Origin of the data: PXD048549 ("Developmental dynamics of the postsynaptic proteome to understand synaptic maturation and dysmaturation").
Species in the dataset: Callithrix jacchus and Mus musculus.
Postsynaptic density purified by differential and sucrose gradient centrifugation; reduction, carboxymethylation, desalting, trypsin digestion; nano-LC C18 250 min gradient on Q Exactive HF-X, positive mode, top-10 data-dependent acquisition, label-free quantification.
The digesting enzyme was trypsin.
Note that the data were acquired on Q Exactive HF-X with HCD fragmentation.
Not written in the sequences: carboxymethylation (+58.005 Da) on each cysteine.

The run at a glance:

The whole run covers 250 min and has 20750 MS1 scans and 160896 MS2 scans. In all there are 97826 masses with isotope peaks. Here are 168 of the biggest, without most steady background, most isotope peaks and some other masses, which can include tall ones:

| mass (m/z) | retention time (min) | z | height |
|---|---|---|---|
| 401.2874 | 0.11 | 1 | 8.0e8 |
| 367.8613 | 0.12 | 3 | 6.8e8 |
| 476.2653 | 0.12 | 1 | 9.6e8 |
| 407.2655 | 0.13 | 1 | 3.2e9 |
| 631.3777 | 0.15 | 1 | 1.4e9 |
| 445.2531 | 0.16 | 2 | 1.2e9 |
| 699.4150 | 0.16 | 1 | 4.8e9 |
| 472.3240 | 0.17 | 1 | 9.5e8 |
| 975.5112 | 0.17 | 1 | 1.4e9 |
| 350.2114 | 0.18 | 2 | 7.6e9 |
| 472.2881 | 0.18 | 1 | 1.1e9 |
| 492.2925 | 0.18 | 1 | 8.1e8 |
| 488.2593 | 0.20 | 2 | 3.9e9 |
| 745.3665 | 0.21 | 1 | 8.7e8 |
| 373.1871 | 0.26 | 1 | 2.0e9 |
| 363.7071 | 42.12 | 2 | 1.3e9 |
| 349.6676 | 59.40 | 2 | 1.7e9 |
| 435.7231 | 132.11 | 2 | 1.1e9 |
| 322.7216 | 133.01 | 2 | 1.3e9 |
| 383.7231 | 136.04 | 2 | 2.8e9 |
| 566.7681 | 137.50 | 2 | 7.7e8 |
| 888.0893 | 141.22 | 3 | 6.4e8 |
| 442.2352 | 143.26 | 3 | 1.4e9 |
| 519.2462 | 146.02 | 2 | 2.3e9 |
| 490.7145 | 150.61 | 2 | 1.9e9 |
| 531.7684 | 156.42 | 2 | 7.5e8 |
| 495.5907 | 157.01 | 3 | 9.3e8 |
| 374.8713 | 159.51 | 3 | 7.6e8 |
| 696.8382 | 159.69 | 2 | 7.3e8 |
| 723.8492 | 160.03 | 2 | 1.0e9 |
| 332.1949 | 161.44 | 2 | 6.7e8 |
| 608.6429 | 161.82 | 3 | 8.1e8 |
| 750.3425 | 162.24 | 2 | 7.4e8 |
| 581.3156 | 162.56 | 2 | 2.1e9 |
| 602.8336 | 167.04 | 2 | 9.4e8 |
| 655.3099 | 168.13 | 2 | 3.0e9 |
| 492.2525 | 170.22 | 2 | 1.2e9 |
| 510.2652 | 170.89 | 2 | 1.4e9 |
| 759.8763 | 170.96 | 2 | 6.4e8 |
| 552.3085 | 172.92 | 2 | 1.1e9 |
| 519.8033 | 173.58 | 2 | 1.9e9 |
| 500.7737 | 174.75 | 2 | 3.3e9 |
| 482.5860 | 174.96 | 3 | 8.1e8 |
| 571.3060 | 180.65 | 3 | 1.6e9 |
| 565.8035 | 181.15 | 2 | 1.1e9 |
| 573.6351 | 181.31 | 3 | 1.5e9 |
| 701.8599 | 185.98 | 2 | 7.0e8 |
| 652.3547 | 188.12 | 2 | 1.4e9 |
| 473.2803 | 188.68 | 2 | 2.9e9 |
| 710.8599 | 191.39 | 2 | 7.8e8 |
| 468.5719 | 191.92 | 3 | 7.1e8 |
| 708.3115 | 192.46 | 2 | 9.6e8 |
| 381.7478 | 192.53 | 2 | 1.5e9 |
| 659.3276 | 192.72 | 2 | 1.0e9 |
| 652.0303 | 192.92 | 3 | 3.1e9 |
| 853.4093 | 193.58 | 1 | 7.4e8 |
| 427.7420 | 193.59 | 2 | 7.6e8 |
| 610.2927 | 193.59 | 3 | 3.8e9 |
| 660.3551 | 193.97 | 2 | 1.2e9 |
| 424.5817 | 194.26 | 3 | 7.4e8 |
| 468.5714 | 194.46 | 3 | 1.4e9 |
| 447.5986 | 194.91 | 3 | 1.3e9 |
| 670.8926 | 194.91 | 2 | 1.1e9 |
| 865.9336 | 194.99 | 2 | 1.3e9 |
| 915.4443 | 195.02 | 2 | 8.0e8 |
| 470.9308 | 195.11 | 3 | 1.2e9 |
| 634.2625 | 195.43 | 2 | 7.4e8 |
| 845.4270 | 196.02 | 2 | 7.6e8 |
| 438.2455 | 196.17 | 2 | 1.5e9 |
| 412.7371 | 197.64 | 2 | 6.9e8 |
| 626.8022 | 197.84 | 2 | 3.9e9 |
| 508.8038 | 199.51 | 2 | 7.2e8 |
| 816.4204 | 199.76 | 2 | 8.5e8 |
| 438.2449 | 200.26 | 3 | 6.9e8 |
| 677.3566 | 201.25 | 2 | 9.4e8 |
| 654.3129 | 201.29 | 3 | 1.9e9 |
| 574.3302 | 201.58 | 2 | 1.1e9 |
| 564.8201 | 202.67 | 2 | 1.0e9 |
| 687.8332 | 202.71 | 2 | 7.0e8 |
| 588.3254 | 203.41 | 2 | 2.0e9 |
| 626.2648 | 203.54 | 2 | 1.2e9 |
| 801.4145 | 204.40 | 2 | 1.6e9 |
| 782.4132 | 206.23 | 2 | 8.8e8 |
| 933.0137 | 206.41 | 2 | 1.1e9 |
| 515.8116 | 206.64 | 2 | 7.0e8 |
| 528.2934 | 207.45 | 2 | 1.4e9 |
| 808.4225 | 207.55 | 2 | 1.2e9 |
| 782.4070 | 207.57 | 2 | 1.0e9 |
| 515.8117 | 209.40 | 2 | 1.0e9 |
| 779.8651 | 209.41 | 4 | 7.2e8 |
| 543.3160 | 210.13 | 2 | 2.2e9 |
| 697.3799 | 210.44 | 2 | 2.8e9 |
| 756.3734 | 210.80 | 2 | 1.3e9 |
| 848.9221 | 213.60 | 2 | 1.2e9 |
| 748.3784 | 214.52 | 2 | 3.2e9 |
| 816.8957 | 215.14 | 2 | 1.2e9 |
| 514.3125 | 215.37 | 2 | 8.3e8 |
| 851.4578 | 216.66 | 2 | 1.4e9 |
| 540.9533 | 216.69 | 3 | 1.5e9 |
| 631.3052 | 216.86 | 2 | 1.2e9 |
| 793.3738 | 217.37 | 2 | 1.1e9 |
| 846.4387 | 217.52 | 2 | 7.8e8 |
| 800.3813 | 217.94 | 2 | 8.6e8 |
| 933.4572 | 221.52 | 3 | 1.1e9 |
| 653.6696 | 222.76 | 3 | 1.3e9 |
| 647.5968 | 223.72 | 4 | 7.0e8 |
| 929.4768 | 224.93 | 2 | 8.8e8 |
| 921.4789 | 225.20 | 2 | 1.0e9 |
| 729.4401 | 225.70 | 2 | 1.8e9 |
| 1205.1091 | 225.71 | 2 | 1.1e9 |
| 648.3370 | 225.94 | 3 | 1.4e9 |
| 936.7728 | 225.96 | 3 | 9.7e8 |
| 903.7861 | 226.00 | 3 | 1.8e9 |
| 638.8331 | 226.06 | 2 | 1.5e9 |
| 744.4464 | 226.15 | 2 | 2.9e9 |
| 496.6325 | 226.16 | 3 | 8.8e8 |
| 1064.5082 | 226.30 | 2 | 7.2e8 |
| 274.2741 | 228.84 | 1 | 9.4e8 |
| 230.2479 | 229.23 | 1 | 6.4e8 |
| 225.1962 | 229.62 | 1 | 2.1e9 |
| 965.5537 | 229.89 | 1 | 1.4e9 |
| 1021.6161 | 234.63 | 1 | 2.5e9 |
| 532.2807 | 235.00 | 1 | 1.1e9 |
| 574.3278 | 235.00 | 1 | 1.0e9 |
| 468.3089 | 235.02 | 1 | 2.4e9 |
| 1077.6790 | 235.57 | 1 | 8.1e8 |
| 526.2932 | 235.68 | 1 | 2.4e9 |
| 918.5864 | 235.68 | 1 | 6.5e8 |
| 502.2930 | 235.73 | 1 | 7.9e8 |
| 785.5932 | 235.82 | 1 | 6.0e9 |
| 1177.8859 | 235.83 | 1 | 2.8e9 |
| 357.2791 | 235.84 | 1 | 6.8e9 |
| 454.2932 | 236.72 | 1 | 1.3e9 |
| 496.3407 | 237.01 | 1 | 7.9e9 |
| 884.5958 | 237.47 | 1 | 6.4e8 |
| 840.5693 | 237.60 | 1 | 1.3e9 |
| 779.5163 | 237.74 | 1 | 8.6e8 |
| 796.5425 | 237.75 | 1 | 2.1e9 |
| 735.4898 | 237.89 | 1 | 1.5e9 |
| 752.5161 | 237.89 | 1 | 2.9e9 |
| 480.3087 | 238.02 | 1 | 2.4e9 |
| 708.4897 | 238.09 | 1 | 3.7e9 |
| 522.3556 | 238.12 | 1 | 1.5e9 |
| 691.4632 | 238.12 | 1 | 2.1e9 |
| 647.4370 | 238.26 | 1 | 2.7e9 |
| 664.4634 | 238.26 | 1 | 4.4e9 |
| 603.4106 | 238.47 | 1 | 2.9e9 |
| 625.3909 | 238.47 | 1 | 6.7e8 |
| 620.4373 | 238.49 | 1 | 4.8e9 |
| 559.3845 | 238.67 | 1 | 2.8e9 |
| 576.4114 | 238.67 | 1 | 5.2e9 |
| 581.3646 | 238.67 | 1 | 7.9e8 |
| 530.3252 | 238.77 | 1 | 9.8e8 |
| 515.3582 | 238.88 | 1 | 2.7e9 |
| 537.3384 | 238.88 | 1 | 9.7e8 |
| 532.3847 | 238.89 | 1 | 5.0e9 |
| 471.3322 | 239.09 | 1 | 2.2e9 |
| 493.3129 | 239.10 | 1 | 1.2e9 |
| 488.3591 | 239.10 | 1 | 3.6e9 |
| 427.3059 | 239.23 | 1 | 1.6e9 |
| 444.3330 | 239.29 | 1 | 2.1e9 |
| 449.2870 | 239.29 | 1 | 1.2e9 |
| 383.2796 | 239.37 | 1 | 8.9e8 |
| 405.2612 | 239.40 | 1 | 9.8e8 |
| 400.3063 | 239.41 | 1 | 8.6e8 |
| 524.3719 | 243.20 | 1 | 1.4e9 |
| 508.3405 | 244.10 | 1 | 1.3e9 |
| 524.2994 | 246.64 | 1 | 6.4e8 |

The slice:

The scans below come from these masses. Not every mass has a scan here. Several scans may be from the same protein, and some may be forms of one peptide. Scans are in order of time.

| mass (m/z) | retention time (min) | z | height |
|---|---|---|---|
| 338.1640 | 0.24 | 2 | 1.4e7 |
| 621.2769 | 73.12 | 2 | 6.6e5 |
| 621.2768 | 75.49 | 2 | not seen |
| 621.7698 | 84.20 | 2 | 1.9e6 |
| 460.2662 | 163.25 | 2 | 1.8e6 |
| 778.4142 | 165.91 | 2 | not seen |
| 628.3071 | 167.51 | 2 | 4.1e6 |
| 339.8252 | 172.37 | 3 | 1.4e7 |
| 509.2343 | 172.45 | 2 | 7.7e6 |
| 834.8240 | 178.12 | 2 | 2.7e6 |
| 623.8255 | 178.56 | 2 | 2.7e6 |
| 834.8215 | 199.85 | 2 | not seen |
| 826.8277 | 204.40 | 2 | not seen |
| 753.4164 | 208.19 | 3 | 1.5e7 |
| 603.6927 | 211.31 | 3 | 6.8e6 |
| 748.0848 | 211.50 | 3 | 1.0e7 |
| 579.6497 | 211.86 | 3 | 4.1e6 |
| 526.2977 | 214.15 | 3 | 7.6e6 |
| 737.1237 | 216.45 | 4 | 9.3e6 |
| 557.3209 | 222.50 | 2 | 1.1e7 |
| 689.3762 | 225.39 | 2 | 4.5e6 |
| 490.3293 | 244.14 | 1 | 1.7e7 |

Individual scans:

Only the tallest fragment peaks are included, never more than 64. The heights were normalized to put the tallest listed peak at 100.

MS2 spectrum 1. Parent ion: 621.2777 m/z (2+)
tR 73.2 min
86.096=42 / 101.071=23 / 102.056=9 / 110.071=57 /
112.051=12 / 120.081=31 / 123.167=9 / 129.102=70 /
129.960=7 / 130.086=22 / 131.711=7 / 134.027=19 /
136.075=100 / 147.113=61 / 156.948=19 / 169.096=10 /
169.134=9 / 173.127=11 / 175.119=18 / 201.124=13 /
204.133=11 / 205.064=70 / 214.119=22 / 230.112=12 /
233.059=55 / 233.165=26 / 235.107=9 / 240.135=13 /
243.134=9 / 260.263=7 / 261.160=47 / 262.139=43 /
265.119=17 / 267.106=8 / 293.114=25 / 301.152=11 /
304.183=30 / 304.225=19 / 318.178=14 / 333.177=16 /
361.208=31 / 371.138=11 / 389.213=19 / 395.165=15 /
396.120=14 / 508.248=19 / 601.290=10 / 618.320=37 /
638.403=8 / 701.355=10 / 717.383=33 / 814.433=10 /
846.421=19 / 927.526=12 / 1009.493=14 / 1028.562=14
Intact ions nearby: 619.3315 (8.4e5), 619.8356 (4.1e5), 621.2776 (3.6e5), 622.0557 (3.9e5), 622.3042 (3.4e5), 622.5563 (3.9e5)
Fragment assignments: 147.113 = y1, 204.133 = y2, 318.178 = y3, 389.213 = y4, 618.320 = y6, 717.383 = y7, 846.421 = y8, 1009.493 = y9, 233.059 = b2, 396.120 = b3, 129.102 = y1-H2O, 130.086 = y1-NH3, 301.152 = y3-NH3, 601.290 = y6-NH3, 134.027 = a1, 205.064 = a2, 101.071 = imm(Q), 102.056 = imm(E), 136.075 = imm(Y)
Ranked matches:
  CAYEVTQANGK	0.99
Source protein: Syntaxin-binding protein 1 (Stxbp1, O08599, Mus musculus)

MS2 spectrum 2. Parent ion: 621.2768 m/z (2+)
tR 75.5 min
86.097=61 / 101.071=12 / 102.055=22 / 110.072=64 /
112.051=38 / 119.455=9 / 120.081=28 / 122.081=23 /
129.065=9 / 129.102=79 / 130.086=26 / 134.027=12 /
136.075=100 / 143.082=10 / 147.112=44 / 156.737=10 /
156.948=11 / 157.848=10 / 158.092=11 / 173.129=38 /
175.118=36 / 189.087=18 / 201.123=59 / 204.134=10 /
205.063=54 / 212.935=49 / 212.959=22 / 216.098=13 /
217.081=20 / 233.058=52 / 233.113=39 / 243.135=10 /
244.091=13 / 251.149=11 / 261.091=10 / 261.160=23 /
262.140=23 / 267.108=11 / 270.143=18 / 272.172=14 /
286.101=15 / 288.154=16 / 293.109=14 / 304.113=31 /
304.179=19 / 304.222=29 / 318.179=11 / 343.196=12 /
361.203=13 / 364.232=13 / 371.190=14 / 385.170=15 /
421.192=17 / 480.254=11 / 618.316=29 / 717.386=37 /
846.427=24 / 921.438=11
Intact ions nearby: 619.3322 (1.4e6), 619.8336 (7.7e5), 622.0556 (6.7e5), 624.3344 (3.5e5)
Same precursor as scan 1, but 2 min later. Recurring here: scan 1's b2, y1, y2, y3, y6, y7 and y8.
Fragment assignments: 147.112 = y1, 204.134 = y2, 318.179 = y3, 618.316 = y6, 717.386 = y7, 846.427 = y8, 233.058 = b2, 129.102 = y1-H2O, 130.086 = y1-NH3, 134.027 = a1, 205.063 = a2, 101.071 = imm(Q), 102.055 = imm(E), 136.075 = imm(Y)
Ranked matches:
  CAYEVTQANGK	0.99
Source protein: Syntaxin-binding protein 1 (Stxbp1, O08599, Mus musculus)

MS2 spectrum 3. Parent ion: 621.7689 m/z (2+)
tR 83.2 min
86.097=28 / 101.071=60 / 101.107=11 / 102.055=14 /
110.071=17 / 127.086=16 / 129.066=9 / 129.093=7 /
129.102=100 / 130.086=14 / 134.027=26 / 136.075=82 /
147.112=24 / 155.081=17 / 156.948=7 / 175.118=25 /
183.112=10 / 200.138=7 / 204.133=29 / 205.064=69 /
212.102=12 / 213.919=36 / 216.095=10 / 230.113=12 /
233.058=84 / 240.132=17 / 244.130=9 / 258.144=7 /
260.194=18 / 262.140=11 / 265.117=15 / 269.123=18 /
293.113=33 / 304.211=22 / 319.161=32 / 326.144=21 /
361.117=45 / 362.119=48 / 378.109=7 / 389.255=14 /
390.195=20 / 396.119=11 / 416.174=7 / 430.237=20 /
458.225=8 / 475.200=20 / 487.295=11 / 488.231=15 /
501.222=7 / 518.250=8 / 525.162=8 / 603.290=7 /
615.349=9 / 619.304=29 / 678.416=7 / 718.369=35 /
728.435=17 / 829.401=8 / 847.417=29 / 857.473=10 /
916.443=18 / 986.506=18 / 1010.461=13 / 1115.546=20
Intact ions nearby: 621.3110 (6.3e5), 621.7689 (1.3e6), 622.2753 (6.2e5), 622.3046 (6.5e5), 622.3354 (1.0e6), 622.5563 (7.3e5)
Relative to scan 1, this peptide measures about 0.98 Da heavier. Recurring here: that scan's b2, b3, y1 and y2. Shifted by that mass: that scan's y3 to 319.161, y4 to 390.195, y6 to 619.304, y7 to 718.369, y8 to 847.417.
Fragment assignments: 147.112 = y1, 204.133 = y2, 319.161 = y3, 390.195 = y4, 518.250 = y5, 619.304 = y6, 718.369 = y7, 847.417 = y8, 1010.461 = y9, 233.058 = b2, 396.119 = b3, 525.162 = b4, 129.102 = y1-H2O, 130.086 = y1-NH3, 501.222 = y5-NH3, 829.401 = y8-H2O, 378.109 = b3-H2O, 134.027 = a1, 205.064 = a2, 416.174 = internal-TQAN[Deamidated], 458.225 = internal-EVTQ, 101.071 = imm(Q), 101.107 = imm(K), 102.055 = imm(E), 136.075 = imm(Y)
Ranked matches:
  CAYEVTQAN[Deamidated]GK	0.99
Source protein: Syntaxin-binding protein 1 (Stxbp1, O08599, Mus musculus)

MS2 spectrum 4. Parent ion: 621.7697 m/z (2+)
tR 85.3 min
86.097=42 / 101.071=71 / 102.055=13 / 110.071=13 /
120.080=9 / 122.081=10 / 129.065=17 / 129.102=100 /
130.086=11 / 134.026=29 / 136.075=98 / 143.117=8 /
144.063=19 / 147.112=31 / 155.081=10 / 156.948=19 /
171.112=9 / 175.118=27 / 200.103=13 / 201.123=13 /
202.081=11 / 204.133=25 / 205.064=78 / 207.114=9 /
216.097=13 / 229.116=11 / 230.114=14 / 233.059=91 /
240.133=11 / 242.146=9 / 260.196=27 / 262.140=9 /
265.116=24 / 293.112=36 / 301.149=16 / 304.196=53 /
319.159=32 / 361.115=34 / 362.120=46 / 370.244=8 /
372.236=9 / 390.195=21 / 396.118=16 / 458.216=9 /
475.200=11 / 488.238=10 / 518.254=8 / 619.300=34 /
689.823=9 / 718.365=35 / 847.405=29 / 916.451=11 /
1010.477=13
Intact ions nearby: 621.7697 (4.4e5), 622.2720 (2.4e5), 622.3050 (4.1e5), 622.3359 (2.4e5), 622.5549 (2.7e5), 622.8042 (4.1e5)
The same precursor as scan 3, but 2 min later. The peaks in common include scan 3's y2, y3, y4, y5, y6, y7, y8 and y9.
Fragment assignments: 147.112 = y1, 204.133 = y2, 319.159 = y3, 390.195 = y4, 518.254 = y5, 619.300 = y6, 718.365 = y7, 847.405 = y8, 1010.477 = y9, 233.059 = b2, 396.118 = b3, 129.102 = y1-H2O, 130.086 = y1-NH3, 301.149 = y6-H2O^2+, 134.026 = a1, 205.064 = a2, 200.103 = internal-QA, 201.123 = internal-VT, 229.116 = internal-EV, 230.114 = internal-TQ, 265.116 = internal-YE-CO, 293.112 = internal-YE, 101.071 = imm(Q), 102.055 = imm(E), 136.075 = imm(Y)
Ranked matches:
  CAYEVTQAN[Deamidated]GK	0.98
Source protein: Syntaxin-binding protein 1 (Stxbp1, O08599, Mus musculus)

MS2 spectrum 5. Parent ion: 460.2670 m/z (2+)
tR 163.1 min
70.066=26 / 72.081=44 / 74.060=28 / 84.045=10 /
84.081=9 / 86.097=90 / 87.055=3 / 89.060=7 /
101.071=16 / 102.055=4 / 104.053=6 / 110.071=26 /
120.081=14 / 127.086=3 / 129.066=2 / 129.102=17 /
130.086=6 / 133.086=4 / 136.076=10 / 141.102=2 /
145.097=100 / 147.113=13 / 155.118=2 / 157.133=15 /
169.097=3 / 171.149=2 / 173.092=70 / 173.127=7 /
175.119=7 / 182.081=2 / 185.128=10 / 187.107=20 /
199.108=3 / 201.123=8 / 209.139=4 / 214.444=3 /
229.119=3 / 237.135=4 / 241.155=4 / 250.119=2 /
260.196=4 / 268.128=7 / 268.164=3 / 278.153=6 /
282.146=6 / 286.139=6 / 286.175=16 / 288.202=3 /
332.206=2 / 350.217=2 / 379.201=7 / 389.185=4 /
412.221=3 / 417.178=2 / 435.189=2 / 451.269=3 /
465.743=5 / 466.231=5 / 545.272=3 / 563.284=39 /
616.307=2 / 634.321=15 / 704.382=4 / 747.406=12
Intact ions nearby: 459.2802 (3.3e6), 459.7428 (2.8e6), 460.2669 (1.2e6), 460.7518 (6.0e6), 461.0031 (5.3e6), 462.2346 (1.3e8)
Fragment assignments: 147.113 = y1, 260.196 = y2, 435.189 = b4, 563.284 = b5, 282.146 = b5^2+, 129.102 = y1-H2O, 130.086 = y1-NH3, 417.178 = b4-H2O, 545.272 = b5-H2O, 379.201 = internal-SYK, 70.066 = imm(P), 84.081 = imm(K-NH3), 86.097 = imm(L/I), 136.076 = imm(Y)
Ranked matches:
  SPSYKPIK	0.85
Source protein: Cilia- and flagella-associated protein 52 (Cfap52, Q5F201, Mus musculus)

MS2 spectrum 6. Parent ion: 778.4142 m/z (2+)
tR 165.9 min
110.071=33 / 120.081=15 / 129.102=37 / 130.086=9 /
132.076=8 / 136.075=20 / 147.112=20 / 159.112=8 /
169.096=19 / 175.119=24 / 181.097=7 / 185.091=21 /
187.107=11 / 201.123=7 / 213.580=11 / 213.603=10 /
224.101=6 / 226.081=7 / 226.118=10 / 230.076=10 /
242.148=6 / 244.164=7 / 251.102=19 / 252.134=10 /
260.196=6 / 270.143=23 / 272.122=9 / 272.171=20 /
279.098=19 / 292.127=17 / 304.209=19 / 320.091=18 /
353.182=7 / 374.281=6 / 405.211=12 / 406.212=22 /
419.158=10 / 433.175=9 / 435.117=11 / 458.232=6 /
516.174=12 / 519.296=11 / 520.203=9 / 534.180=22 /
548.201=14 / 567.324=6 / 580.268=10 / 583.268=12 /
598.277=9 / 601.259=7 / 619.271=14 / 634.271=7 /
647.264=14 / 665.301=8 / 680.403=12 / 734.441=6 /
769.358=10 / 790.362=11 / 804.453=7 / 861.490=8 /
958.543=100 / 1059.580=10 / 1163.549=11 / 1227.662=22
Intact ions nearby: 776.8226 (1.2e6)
Fragment assignments: 175.119 = y1, 272.171 = y2, 804.453 = y8, 861.490 = y9, 958.543 = y10, 1059.580 = y11, 1227.662 = y13, 598.277 = b7, 224.101 = b3-H2O, 580.268 = b7-H2O, 226.118 = internal-PAG, 252.134 = internal-PGP, 270.143 = internal-PAT, 272.122 = internal-SPS, 353.182 = internal-PSPA
Ranked matches:
  GSPSPATPGPPAGPLPR	0.90
Source protein: Capping protein, Arp2/3 and myosin-I linker protein 2 (CARMIL2, F7INY0)

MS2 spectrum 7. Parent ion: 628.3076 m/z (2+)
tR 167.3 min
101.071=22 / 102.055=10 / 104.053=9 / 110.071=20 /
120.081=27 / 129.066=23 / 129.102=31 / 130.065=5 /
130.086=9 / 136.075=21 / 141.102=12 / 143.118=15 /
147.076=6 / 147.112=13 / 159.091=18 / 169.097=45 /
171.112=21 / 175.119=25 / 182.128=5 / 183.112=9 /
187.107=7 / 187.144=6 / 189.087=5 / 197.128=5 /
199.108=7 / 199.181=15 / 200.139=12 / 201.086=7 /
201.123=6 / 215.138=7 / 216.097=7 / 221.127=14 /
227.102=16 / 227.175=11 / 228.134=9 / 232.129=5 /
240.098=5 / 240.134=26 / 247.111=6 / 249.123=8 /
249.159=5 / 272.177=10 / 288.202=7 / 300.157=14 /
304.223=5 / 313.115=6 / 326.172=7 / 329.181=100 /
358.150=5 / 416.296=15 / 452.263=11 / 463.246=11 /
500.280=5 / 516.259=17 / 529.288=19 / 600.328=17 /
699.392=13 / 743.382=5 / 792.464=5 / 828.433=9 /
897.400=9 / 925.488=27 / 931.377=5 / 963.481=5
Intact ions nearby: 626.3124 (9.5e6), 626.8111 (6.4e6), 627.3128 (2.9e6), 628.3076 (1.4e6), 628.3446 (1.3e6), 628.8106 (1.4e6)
Fragment assignments: 175.119 = y1, 529.288 = y4, 600.328 = y5, 699.392 = y6, 828.433 = y7, 925.488 = y8, 463.246 = y8^2+, 129.066 = b2, 216.097 = b3, 313.115 = b4-H2O, 101.071 = a2, 300.157 = internal-EVA, 326.172 = internal-PEV, 102.055 = imm(E), 159.091 = imm(W)
Ranked matches:
  GASDPEVAPWAR	0.99
Source protein: Mitochondrial carrier homolog 1 (MTCH1, F7FJW5)

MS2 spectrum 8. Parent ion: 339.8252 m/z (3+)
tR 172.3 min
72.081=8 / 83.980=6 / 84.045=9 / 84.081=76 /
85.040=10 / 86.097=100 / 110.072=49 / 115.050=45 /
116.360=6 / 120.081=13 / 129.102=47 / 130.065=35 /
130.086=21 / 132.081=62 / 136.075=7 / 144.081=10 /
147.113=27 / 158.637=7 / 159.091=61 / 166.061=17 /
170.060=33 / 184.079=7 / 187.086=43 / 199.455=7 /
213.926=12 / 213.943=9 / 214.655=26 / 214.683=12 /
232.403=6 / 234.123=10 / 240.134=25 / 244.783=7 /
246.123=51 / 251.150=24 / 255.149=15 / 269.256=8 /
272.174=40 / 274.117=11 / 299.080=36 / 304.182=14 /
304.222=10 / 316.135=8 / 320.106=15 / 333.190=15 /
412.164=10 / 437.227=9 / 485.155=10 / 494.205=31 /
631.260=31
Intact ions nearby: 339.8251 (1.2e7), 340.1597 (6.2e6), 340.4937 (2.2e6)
Fragment assignments: 147.113 = y1, 333.190 = y2, 494.205 = y3, 631.260 = y4, 316.135 = y4^2+, 274.117 = b2, 129.102 = y1-H2O, 130.086 = y1-NH3, 246.123 = a2, 412.164 = internal-IHC, 437.227 = internal-WIH, 485.155 = internal-HCW, 84.081 = imm(K-NH3), 86.097 = imm(L/I), 110.072 = imm(H), 159.091 = imm(W)
Ranked matches:
  SWIHCWK	0.98
Source protein: Mitochondrial carrier homolog 1 (MTCH1, F7FJW5)

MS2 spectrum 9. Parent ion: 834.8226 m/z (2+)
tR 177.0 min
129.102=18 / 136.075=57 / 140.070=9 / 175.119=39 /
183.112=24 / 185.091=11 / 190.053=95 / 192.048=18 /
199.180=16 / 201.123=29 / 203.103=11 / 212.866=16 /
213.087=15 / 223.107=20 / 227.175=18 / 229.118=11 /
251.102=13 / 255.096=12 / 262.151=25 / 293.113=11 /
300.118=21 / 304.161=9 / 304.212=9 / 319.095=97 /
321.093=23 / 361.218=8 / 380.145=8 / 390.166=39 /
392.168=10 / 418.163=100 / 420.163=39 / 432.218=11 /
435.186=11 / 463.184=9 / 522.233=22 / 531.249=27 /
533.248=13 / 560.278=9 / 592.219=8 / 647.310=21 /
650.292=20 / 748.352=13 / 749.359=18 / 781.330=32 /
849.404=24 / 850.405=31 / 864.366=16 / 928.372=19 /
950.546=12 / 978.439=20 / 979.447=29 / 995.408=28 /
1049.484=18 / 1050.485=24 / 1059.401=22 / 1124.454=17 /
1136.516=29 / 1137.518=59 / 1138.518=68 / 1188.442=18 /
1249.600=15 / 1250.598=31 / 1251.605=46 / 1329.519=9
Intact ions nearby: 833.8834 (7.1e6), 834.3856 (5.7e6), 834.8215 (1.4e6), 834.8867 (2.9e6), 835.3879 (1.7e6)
Fragment assignments: 175.119 = y1, 262.151 = y2, 361.218 = y3, 522.233 = y4, 650.292 = y5, 781.330 = y6, 928.372 = y7, 1059.401 = y8, 1188.442 = y9, 864.366 = y7-CH4SO, 995.408 = y8-CH4SO, 1124.454 = y9-CH4SO, 213.087 = b2-H2O, 300.118 = b3-H2O, 463.184 = b4-H2O, 592.219 = b5-H2O, 203.103 = a2, 380.145 = internal-SYE, 136.075 = imm(Y)
Ranked matches:
  ETSYEMM[Oxidation]MQCVSR	0.95
Source protein: Mitochondrial carrier homolog 1 (MTCH1, F7FJW5)

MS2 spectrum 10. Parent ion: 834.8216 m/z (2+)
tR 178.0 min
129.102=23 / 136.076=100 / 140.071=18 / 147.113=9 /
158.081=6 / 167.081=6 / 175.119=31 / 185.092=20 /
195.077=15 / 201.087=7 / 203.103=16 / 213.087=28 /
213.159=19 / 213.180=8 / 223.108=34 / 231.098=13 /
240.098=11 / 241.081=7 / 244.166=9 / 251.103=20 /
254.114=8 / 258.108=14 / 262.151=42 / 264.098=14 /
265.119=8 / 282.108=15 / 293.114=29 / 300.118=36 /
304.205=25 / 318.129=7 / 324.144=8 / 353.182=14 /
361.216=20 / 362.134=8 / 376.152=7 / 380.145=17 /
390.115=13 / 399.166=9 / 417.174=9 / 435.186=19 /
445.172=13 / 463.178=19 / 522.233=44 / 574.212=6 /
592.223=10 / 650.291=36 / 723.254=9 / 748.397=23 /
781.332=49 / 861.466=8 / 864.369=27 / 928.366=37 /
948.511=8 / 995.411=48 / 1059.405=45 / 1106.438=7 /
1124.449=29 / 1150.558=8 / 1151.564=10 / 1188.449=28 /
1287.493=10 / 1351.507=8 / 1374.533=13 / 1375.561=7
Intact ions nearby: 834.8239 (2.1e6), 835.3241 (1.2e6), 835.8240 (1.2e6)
Same precursor as scan 9. The peaks in common include scan 9's y2, y3, y4, y5, y6, y7, y8 and y9.
Fragment assignments: 175.119 = y1, 262.151 = y2, 361.216 = y3, 522.233 = y4, 650.291 = y5, 781.332 = y6, 928.366 = y7, 1059.405 = y8, 1188.449 = y9, 1351.507 = y10, 231.098 = b2, 318.129 = b3, 864.369 = y7-CH4SO, 995.411 = y8-CH4SO, 1124.449 = y9-CH4SO, 213.087 = b2-H2O, 300.118 = b3-H2O, 463.178 = b4-H2O, 592.223 = b5-H2O, 203.103 = a2, 223.108 = internal-SY-CO, 251.103 = internal-SY, 265.119 = internal-YE-CO, 293.114 = internal-YE, 362.134 = internal-SYE-H2O, 380.145 = internal-SYE, 136.076 = imm(Y)
Ranked matches:
  ETSYEMM[Oxidation]MQCVSR	0.95
Source protein: Mitochondrial carrier homolog 1 (MTCH1, F7FJW5)

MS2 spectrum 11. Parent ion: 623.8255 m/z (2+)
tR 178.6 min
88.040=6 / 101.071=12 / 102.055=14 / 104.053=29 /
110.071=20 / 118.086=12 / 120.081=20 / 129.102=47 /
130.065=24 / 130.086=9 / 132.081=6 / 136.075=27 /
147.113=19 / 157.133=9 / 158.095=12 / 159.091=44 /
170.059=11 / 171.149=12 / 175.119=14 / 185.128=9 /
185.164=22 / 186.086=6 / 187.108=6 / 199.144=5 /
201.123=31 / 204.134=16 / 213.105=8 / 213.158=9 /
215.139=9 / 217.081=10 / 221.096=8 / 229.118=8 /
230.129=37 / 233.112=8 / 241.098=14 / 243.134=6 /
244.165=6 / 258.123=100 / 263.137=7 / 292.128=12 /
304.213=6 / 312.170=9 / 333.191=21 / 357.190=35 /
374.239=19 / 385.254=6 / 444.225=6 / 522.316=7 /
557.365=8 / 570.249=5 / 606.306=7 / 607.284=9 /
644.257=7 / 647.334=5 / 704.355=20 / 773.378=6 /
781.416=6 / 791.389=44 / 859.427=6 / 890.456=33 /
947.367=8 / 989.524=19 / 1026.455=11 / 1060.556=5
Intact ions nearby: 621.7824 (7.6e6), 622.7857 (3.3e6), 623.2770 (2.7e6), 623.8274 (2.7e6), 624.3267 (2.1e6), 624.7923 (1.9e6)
Fragment assignments: 147.113 = y1, 204.134 = y2, 374.239 = y4, 647.334 = y7, 704.355 = y8, 791.389 = y9, 890.456 = y10, 989.524 = y11, 1060.556 = y12, 258.123 = b2, 357.190 = b3, 129.102 = y1-H2O, 130.086 = y1-NH3, 187.108 = y2-NH3, 773.378 = y9-H2O, 230.129 = a2, 171.149 = internal-VV-CO, 199.144 = internal-VV, 217.081 = internal-TD, 88.040 = imm(D), 159.091 = imm(W)
Ranked matches:
  WAVVSGGTDGIGK	0.99
Source protein: Inactive hydroxysteroid dehydrogenase-like protein 1 (HSDL1, U3ARF3)

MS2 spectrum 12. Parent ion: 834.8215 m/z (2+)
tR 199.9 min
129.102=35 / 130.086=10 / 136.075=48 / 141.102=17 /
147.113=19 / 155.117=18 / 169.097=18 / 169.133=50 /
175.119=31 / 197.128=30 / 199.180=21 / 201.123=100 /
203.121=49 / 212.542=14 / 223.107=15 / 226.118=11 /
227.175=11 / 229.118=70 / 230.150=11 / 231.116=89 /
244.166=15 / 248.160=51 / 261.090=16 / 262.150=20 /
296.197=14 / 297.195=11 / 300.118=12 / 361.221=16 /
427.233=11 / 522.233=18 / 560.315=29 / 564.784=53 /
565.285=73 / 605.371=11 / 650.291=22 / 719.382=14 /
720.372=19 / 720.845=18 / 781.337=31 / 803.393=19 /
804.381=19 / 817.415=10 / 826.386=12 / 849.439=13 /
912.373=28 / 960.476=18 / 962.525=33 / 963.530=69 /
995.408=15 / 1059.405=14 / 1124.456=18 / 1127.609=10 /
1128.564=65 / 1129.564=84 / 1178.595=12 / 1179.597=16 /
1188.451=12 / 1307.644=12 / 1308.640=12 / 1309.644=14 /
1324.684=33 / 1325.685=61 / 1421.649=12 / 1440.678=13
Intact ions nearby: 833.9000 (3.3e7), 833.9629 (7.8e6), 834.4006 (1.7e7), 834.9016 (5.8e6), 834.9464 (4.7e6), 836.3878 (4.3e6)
Same precursor as scan 10, but 22 min later. A modification may sit on another residue here, which would move the fragments between the two sites. Shared peaks include that scan's y1, y2, y3, y4, y5, y6, y8 and y9.
Fragment assignments: 175.119 = y1, 262.150 = y2, 361.221 = y3, 522.233 = y4, 650.291 = y5, 781.337 = y6, 912.373 = y7, 1059.405 = y8, 1188.451 = y9, 995.408 = y8-CH4SO, 1124.456 = y9-CH4SO, 300.118 = b3-H2O, 136.075 = imm(Y)
Ranked matches:
  ETSYEM[Oxidation]MMQCVSR	0.90
Source protein: Mitochondrial carrier homolog 1 (MTCH1, F7FJW5)

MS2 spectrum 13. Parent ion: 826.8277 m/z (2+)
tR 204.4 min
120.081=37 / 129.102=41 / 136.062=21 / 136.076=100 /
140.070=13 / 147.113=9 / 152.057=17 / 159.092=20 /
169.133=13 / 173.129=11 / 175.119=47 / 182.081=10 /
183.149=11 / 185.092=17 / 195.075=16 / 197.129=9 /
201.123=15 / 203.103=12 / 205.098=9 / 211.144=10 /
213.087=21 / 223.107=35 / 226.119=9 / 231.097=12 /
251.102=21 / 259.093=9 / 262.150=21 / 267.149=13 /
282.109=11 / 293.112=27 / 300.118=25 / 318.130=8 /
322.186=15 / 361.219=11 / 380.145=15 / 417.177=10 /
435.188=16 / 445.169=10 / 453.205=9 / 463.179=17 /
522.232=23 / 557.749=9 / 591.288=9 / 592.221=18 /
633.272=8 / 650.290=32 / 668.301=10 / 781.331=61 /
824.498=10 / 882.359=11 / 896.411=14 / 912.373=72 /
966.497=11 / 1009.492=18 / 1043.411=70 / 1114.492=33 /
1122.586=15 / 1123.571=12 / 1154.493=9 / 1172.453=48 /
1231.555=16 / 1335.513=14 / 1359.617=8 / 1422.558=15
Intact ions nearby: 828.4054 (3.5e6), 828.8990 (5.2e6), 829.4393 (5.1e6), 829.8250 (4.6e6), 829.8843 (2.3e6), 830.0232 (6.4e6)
Against scan 12, the neutral mass is about 15.99 Da lighter. The peaks in common include scan 12's y1, y2, y3, y4, y5, y6 and y7. Moved by the same mass: scan 12's y8 to 1043.411, y9 to 1172.453.
Fragment assignments: 175.119 = y1, 262.150 = y2, 361.219 = y3, 522.232 = y4, 650.290 = y5, 781.331 = y6, 912.373 = y7, 1043.411 = y8, 1172.453 = y9, 1335.513 = y10, 1422.558 = y11, 231.097 = b2, 318.130 = b3, 213.087 = b2-H2O, 300.118 = b3-H2O, 463.179 = b4-H2O, 592.221 = b5-H2O, 203.103 = a2, 223.107 = internal-SY-CO, 251.102 = internal-SY, 293.112 = internal-YE, 380.145 = internal-SYE, 136.076 = imm(Y)
Ranked matches:
  ETSYEMMMQCVSR	0.99
Source protein: Mitochondrial carrier homolog 1 (MTCH1, F7FJW5)

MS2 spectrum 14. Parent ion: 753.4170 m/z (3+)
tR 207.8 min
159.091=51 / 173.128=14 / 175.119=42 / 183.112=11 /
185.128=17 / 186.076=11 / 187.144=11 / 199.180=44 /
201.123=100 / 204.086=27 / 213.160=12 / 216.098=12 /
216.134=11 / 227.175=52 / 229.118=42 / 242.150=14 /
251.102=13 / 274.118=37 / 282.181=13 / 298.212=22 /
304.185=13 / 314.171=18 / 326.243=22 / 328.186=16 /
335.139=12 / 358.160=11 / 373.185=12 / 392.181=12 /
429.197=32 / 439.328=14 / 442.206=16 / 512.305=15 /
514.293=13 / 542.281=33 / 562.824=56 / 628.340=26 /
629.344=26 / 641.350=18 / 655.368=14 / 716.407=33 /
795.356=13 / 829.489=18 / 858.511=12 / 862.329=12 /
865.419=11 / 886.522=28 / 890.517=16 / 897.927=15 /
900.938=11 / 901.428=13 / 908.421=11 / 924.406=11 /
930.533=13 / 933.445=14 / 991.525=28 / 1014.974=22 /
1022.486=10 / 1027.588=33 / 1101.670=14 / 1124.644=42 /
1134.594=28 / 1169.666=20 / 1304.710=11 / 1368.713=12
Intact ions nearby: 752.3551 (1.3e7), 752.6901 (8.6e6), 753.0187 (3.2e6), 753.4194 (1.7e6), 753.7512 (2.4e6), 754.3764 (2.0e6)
Fragment assignments: 175.119 = y1, 716.407 = y7, 829.489 = y8, 930.533 = y9, 1027.588 = y10, 514.293 = y10^2+, 1124.644 = y11, 562.824 = y11^2+, 1368.713 = y13, 227.175 = b2, 890.517 = b8, 1134.594 = b10, 199.180 = a2
Ranked matches:
  LLIQVGHEPM[Oxidation]PPTLGTNVLGR	0.90
Source protein: Mitochondrial carrier homolog 1 (MTCH1, F7FJW5)

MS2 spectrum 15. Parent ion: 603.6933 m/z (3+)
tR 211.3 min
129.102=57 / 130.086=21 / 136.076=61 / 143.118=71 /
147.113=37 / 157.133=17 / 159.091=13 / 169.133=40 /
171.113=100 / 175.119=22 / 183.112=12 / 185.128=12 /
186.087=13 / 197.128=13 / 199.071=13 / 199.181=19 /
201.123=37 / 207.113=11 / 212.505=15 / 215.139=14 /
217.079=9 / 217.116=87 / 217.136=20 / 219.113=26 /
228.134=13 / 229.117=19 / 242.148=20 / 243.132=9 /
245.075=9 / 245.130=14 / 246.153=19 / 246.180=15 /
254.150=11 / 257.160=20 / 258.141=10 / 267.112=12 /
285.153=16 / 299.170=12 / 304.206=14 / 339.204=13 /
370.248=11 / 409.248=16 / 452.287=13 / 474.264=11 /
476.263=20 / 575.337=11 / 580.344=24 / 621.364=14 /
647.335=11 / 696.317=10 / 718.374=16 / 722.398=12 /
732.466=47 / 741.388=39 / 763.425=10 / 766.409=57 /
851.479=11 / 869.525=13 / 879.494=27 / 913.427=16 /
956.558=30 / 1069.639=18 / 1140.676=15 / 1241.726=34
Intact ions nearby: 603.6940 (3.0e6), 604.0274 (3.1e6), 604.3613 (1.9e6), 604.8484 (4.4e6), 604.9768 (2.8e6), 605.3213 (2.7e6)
Fragment assignments: 147.113 = y1, 246.180 = y2, 409.248 = y3, 732.466 = y6, 869.525 = y7, 956.558 = y8, 1069.639 = y9, 1140.676 = y10, 1241.726 = y11, 621.364 = y11^2+, 171.113 = b2, 129.102 = y1-H2O, 130.086 = y1-NH3, 143.118 = a2, 186.087 = internal-GAG, 228.134 = internal-AGV, 242.148 = internal-ALG, 285.153 = internal-GAGV, 299.170 = internal-LGAG, 136.076 = imm(Y)
Ranked matches:
  VALGAGVTALSHPLLYVK	0.99
Source protein: Mitochondrial carrier homolog 1 (MTCH1, F7FJW5)

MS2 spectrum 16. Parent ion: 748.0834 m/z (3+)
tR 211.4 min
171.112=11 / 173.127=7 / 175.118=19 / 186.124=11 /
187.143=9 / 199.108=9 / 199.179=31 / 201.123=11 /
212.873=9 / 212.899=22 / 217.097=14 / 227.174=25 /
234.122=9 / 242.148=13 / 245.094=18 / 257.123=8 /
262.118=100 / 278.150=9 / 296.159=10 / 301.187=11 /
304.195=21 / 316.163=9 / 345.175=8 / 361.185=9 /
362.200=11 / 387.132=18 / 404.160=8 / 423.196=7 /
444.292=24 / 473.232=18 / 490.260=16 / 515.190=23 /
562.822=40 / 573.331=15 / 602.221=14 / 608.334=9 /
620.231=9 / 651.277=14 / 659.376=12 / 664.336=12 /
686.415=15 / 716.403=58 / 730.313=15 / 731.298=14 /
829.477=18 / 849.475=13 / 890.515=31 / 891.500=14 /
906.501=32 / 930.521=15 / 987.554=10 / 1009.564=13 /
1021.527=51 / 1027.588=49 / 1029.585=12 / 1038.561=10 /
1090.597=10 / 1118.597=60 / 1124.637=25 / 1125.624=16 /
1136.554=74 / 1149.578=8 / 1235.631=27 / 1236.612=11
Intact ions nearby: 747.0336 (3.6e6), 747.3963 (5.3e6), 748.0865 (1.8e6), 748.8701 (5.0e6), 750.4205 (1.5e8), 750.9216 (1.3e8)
Relative to scan 14, the neutral mass is about 16.00 Da lighter. The peaks in common include scan 14's b8, y1, y7, y8, y9, y10, y11 and y11^2+. Moved by the same mass: scan 14's b10 to 1118.597.
Fragment assignments: 175.118 = y1, 444.292 = y4, 659.376 = y6, 716.403 = y7, 829.477 = y8, 930.521 = y9, 1027.588 = y10, 1124.637 = y11, 562.822 = y11^2+, 227.174 = b2, 890.515 = b8, 987.554 = b9, 1118.597 = b10, 608.334 = b11^2+, 1009.564 = y10-H2O, 199.179 = a2, 1090.597 = a10, 278.150 = internal-PPT-H2O, 296.159 = internal-PPT, 423.196 = internal-VGHE
Ranked matches:
  LLIQVGHEPMPPTLGTNVLGR	0.99
Source protein: Mitochondrial carrier homolog 1 (MTCH1, F7FJW5)

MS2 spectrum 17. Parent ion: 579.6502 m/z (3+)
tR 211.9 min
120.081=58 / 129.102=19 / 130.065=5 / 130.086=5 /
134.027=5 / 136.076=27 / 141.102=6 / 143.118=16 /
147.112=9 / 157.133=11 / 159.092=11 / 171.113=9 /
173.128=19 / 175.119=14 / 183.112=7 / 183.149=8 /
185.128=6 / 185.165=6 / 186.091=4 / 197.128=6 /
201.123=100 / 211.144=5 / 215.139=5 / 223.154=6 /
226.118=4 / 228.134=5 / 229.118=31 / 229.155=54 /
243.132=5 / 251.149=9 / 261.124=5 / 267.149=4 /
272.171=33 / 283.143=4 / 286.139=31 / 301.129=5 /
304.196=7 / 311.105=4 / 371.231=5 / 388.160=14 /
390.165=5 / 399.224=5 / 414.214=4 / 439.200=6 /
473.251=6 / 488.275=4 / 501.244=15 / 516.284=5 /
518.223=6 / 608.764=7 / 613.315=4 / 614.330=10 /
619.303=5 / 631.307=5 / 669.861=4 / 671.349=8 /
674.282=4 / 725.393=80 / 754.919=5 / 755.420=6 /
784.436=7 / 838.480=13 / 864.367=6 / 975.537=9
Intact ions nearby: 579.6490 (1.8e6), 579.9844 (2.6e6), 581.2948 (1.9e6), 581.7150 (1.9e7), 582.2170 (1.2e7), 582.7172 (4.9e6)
Fragment assignments: 175.119 = y1, 272.171 = y2, 725.393 = y6, 838.480 = y7, 975.537 = y8, 488.275 = y8^2+, 613.315 = y10^2+, 669.861 = y11^2+, 754.919 = y13^2+, 229.118 = b2, 286.139 = b3, 399.224 = b4, 201.123 = a2, 371.231 = a4, 143.118 = internal-LG-CO, 171.113 = internal-LG, 183.149 = internal-IP-CO, 211.144 = internal-IP, 223.154 = internal-HI-CO, 226.118 = internal-PQ, 228.134 = internal-QV, 251.149 = internal-HI, 301.129 = internal-YH, 388.160 = internal-SYH, 414.214 = internal-YHI, 501.244 = internal-LSYH, 136.076 = imm(Y), 755.420 = y13^2+ isotope
Ranked matches:
  DLGLLSYHIPQVEPR	0.99
Source protein: Small ribosomal subunit protein mS40 (MRPS18B, U3D9Z6)

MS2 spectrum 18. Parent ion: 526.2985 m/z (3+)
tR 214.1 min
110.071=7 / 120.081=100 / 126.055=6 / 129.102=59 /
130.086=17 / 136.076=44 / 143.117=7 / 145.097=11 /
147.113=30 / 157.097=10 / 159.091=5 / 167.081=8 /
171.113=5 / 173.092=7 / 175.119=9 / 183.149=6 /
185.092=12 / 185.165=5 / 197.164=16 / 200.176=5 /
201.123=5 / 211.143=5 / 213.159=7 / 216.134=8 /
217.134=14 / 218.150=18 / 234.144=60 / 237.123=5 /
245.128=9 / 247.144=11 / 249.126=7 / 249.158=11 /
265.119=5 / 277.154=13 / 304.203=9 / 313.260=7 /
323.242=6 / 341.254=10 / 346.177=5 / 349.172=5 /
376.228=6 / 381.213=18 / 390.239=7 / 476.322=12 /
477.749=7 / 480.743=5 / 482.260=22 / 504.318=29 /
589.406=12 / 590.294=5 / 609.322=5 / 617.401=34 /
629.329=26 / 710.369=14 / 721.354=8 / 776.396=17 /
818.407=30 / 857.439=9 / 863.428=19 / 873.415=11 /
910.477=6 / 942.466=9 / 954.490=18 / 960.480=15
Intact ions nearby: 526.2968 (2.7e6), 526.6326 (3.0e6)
Fragment assignments: 147.113 = y1, 218.150 = y2, 381.213 = y3, 482.260 = y4, 629.329 = y5, 776.396 = y6, 863.428 = y7, 960.480 = y8, 480.743 = y8^2+, 341.254 = b3, 504.318 = b4, 617.401 = b5, 129.102 = y1-H2O, 130.086 = y1-NH3, 201.123 = y2-NH3, 942.466 = y8-H2O, 211.143 = b2-NH3, 323.242 = b3-H2O, 200.176 = a2, 313.260 = a3, 476.322 = a4, 589.406 = a5, 157.097 = internal-PS-CO, 167.081 = internal-PS-H2O, 185.092 = internal-PS, 185.165 = internal-VL-CO, 213.159 = internal-VL, 237.123 = internal-TY-CO, 249.158 = internal-LY-CO, 265.119 = internal-TY, 277.154 = internal-LY, 390.239 = internal-LYL, 120.081 = imm(F), 136.076 = imm(Y)
Ranked matches:
  KVLYLPSFFTYAK	0.99
Source protein: Mitochondrial carrier homolog 1 (MTCH1, F7FJW5)

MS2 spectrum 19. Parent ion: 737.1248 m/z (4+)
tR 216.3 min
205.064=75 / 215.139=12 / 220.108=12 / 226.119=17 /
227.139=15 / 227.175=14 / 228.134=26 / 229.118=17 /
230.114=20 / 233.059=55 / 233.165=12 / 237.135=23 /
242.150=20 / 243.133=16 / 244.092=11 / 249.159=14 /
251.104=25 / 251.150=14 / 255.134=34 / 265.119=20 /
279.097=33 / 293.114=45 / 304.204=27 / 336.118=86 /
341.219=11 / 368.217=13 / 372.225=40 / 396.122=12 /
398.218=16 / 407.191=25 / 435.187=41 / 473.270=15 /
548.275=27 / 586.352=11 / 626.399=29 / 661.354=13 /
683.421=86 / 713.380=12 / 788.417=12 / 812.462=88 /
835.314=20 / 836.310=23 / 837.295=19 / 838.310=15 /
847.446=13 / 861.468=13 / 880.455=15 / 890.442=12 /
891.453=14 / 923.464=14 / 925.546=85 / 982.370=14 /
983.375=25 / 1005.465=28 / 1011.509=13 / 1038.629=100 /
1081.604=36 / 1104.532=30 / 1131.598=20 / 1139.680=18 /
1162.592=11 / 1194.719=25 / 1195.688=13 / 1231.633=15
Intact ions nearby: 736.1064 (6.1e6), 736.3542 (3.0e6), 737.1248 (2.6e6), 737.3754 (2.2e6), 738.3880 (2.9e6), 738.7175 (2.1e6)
Fragment assignments: 372.225 = y3, 473.270 = y4, 237.135 = y4^2+, 586.352 = y5, 1081.604 = y10, 861.468 = y15^2+, 925.546 = y16^2+, 233.059 = b2, 396.122 = b3, 228.134 = y4-H2O^2+, 341.219 = y6-H2O^2+, 835.314 = b7-H2O, 836.310 = b7-NH3, 205.064 = a2, 244.092 = internal-AN[Deamidated]G
Ranked matches:
  CAYEVTQAN[Deamidated]GKWEVLIGSTHILTPQK	0.65
  CAYEVTQ[Deamidated]ANGKWEVLIGSTHILTPQK	0.15
  CAYEVTQANGKWEVLIGSTHILTPQK as its M+1 isotope	0.05
The 1 Da shift has two readings: isotope or deamidation.
Source protein: Syntaxin-binding protein 1 (Stxbp1, O08599, Mus musculus)

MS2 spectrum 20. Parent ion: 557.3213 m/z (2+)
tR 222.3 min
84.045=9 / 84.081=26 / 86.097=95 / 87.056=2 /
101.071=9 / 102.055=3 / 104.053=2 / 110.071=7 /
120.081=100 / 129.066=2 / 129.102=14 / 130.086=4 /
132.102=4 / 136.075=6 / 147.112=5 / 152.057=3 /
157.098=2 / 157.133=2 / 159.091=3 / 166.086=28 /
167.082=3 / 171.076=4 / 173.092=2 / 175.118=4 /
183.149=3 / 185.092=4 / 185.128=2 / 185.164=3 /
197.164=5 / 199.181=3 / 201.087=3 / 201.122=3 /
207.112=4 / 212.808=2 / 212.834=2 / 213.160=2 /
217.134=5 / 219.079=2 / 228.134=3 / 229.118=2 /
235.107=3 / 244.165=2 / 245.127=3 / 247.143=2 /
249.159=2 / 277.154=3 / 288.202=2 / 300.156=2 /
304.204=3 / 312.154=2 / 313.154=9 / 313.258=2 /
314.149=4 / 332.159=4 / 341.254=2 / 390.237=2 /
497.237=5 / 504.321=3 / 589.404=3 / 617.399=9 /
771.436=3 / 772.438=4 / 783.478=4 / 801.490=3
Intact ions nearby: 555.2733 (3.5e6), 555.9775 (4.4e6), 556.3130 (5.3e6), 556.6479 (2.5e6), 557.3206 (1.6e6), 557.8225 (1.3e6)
Against scan 18, the neutral mass is about 463.25 Da lighter. Recurring here: scan 18's b3, b4 and b5. Moved by the same mass: scan 18's y5 to 166.086 (y1 here), y6 to 313.154 (y2 here), y8 to 497.237 (y4 here).
Fragment assignments: 166.086 = y1, 313.154 = y2, 497.237 = y4, 341.254 = b3, 504.321 = b4, 617.399 = b5, 801.490 = b7, 783.478 = b7-H2O, 313.258 = a3, 589.404 = a5, 157.098 = internal-PS-CO, 167.082 = internal-PS-H2O, 185.092 = internal-PS, 185.164 = internal-VL-CO, 207.112 = internal-SF-CO, 213.160 = internal-VL, 235.107 = internal-SF, 249.159 = internal-LY-CO, 277.154 = internal-LY, 314.149 = internal-PSF-H2O, 332.159 = internal-PSF, 390.237 = internal-LYL, 84.081 = imm(K-NH3), 86.097 = imm(L/I), 120.081 = imm(F), 136.075 = imm(Y)
Ranked matches:
  KVLYLPSFF	0.95
Source protein: Mitochondrial carrier homolog 1 (MTCH1, F7FJW5)

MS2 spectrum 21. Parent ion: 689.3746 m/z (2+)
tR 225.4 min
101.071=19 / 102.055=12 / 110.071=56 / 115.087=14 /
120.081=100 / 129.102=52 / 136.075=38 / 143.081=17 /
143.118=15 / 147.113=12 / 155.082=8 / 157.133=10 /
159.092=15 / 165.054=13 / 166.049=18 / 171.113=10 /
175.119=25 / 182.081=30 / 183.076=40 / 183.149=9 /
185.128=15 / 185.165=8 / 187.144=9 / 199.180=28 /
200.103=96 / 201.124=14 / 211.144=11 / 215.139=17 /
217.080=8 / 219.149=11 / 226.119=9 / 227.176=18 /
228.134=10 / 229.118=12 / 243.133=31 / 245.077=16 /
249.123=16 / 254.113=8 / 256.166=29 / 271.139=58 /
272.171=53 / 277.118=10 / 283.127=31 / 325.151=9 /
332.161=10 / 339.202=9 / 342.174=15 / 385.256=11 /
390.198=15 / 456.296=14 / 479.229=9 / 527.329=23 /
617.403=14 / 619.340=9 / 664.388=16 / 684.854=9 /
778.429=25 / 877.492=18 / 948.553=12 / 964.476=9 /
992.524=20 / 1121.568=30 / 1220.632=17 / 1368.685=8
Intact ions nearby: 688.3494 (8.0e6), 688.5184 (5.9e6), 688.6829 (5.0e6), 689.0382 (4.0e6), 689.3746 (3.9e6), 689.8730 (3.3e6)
Fragment assignments: 182.081 = y1, 283.127 = y2, 617.403 = b5, 948.553 = b8, 211.144 = b2-NH3, 120.081 = imm(F), 136.075 = imm(Y)
Ranked matches:
  KVLYLPSFFTY	0.80
Source protein: Mitochondrial carrier homolog 1 (MTCH1, F7FJW5), if the peptide is right

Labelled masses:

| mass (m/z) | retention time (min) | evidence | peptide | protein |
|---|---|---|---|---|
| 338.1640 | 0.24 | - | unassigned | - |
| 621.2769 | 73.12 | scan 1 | CAYEVTQANGK | Stxbp1 |
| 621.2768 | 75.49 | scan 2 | CAYEVTQANGK | Stxbp1 |
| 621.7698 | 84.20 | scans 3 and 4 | CAYEVTQAN[Deamidated]GK | Stxbp1 |
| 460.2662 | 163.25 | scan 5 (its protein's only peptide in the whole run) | SPSYKPIK | Cfap52 (rests on one peptide) |
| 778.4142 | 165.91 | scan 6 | GSPSPATPGPPAGPLPR | CARMIL2 |
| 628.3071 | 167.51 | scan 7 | GASDPEVAPWAR | MTCH1 |
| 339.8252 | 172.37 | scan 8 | SWIHCWK | MTCH1 |
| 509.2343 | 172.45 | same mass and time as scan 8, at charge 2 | SWIHCWK | MTCH1 |
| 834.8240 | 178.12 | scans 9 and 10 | ETSYEMM[Oxidation]MQCVSR | MTCH1 |
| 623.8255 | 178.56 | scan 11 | WAVVSGGTDGIGK | HSDL1 |
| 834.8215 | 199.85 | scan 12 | ETSYEM[Oxidation]MMQCVSR | MTCH1 |
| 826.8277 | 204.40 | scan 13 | ETSYEMMMQCVSR | MTCH1 |
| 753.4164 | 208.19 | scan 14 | LLIQVGHEPM[Oxidation]PPTLGTNVLGR | MTCH1 |
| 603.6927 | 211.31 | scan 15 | VALGAGVTALSHPLLYVK | MTCH1 |
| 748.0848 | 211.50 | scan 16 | LLIQVGHEPMPPTLGTNVLGR | MTCH1 |
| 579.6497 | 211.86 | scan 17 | DLGLLSYHIPQVEPR | MRPS18B |
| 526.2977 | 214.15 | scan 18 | KVLYLPSFFTYAK | MTCH1 |
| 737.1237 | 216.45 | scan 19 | CAYEVTQAN[Deamidated]GKWEVLIGSTHILTPQK (uncertain) | Stxbp1 |
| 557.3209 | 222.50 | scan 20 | KVLYLPSFF | MTCH1 |
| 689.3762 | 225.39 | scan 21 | KVLYLPSFFTY (uncertain) | MTCH1, if the peptide is right |
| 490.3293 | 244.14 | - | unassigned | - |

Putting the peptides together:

- Scans 1, 2, 3, 4 and 19: 2 peptides of Syntaxin-binding protein 1 (Stxbp1, O08599, Mus musculus). These scans cover residues 552-577 of its 594 residues.
- Scans 7, 8, 9, 10, 12, 13, 14, 15, 16, 18 and 20: 7 peptides of Mitochondrial carrier homolog 1 (MTCH1, F7FJW5). These scans cover residues 2-13, 86-137, 197-209 and 355-361 of its 389 residues. Scan 21 may belong here too.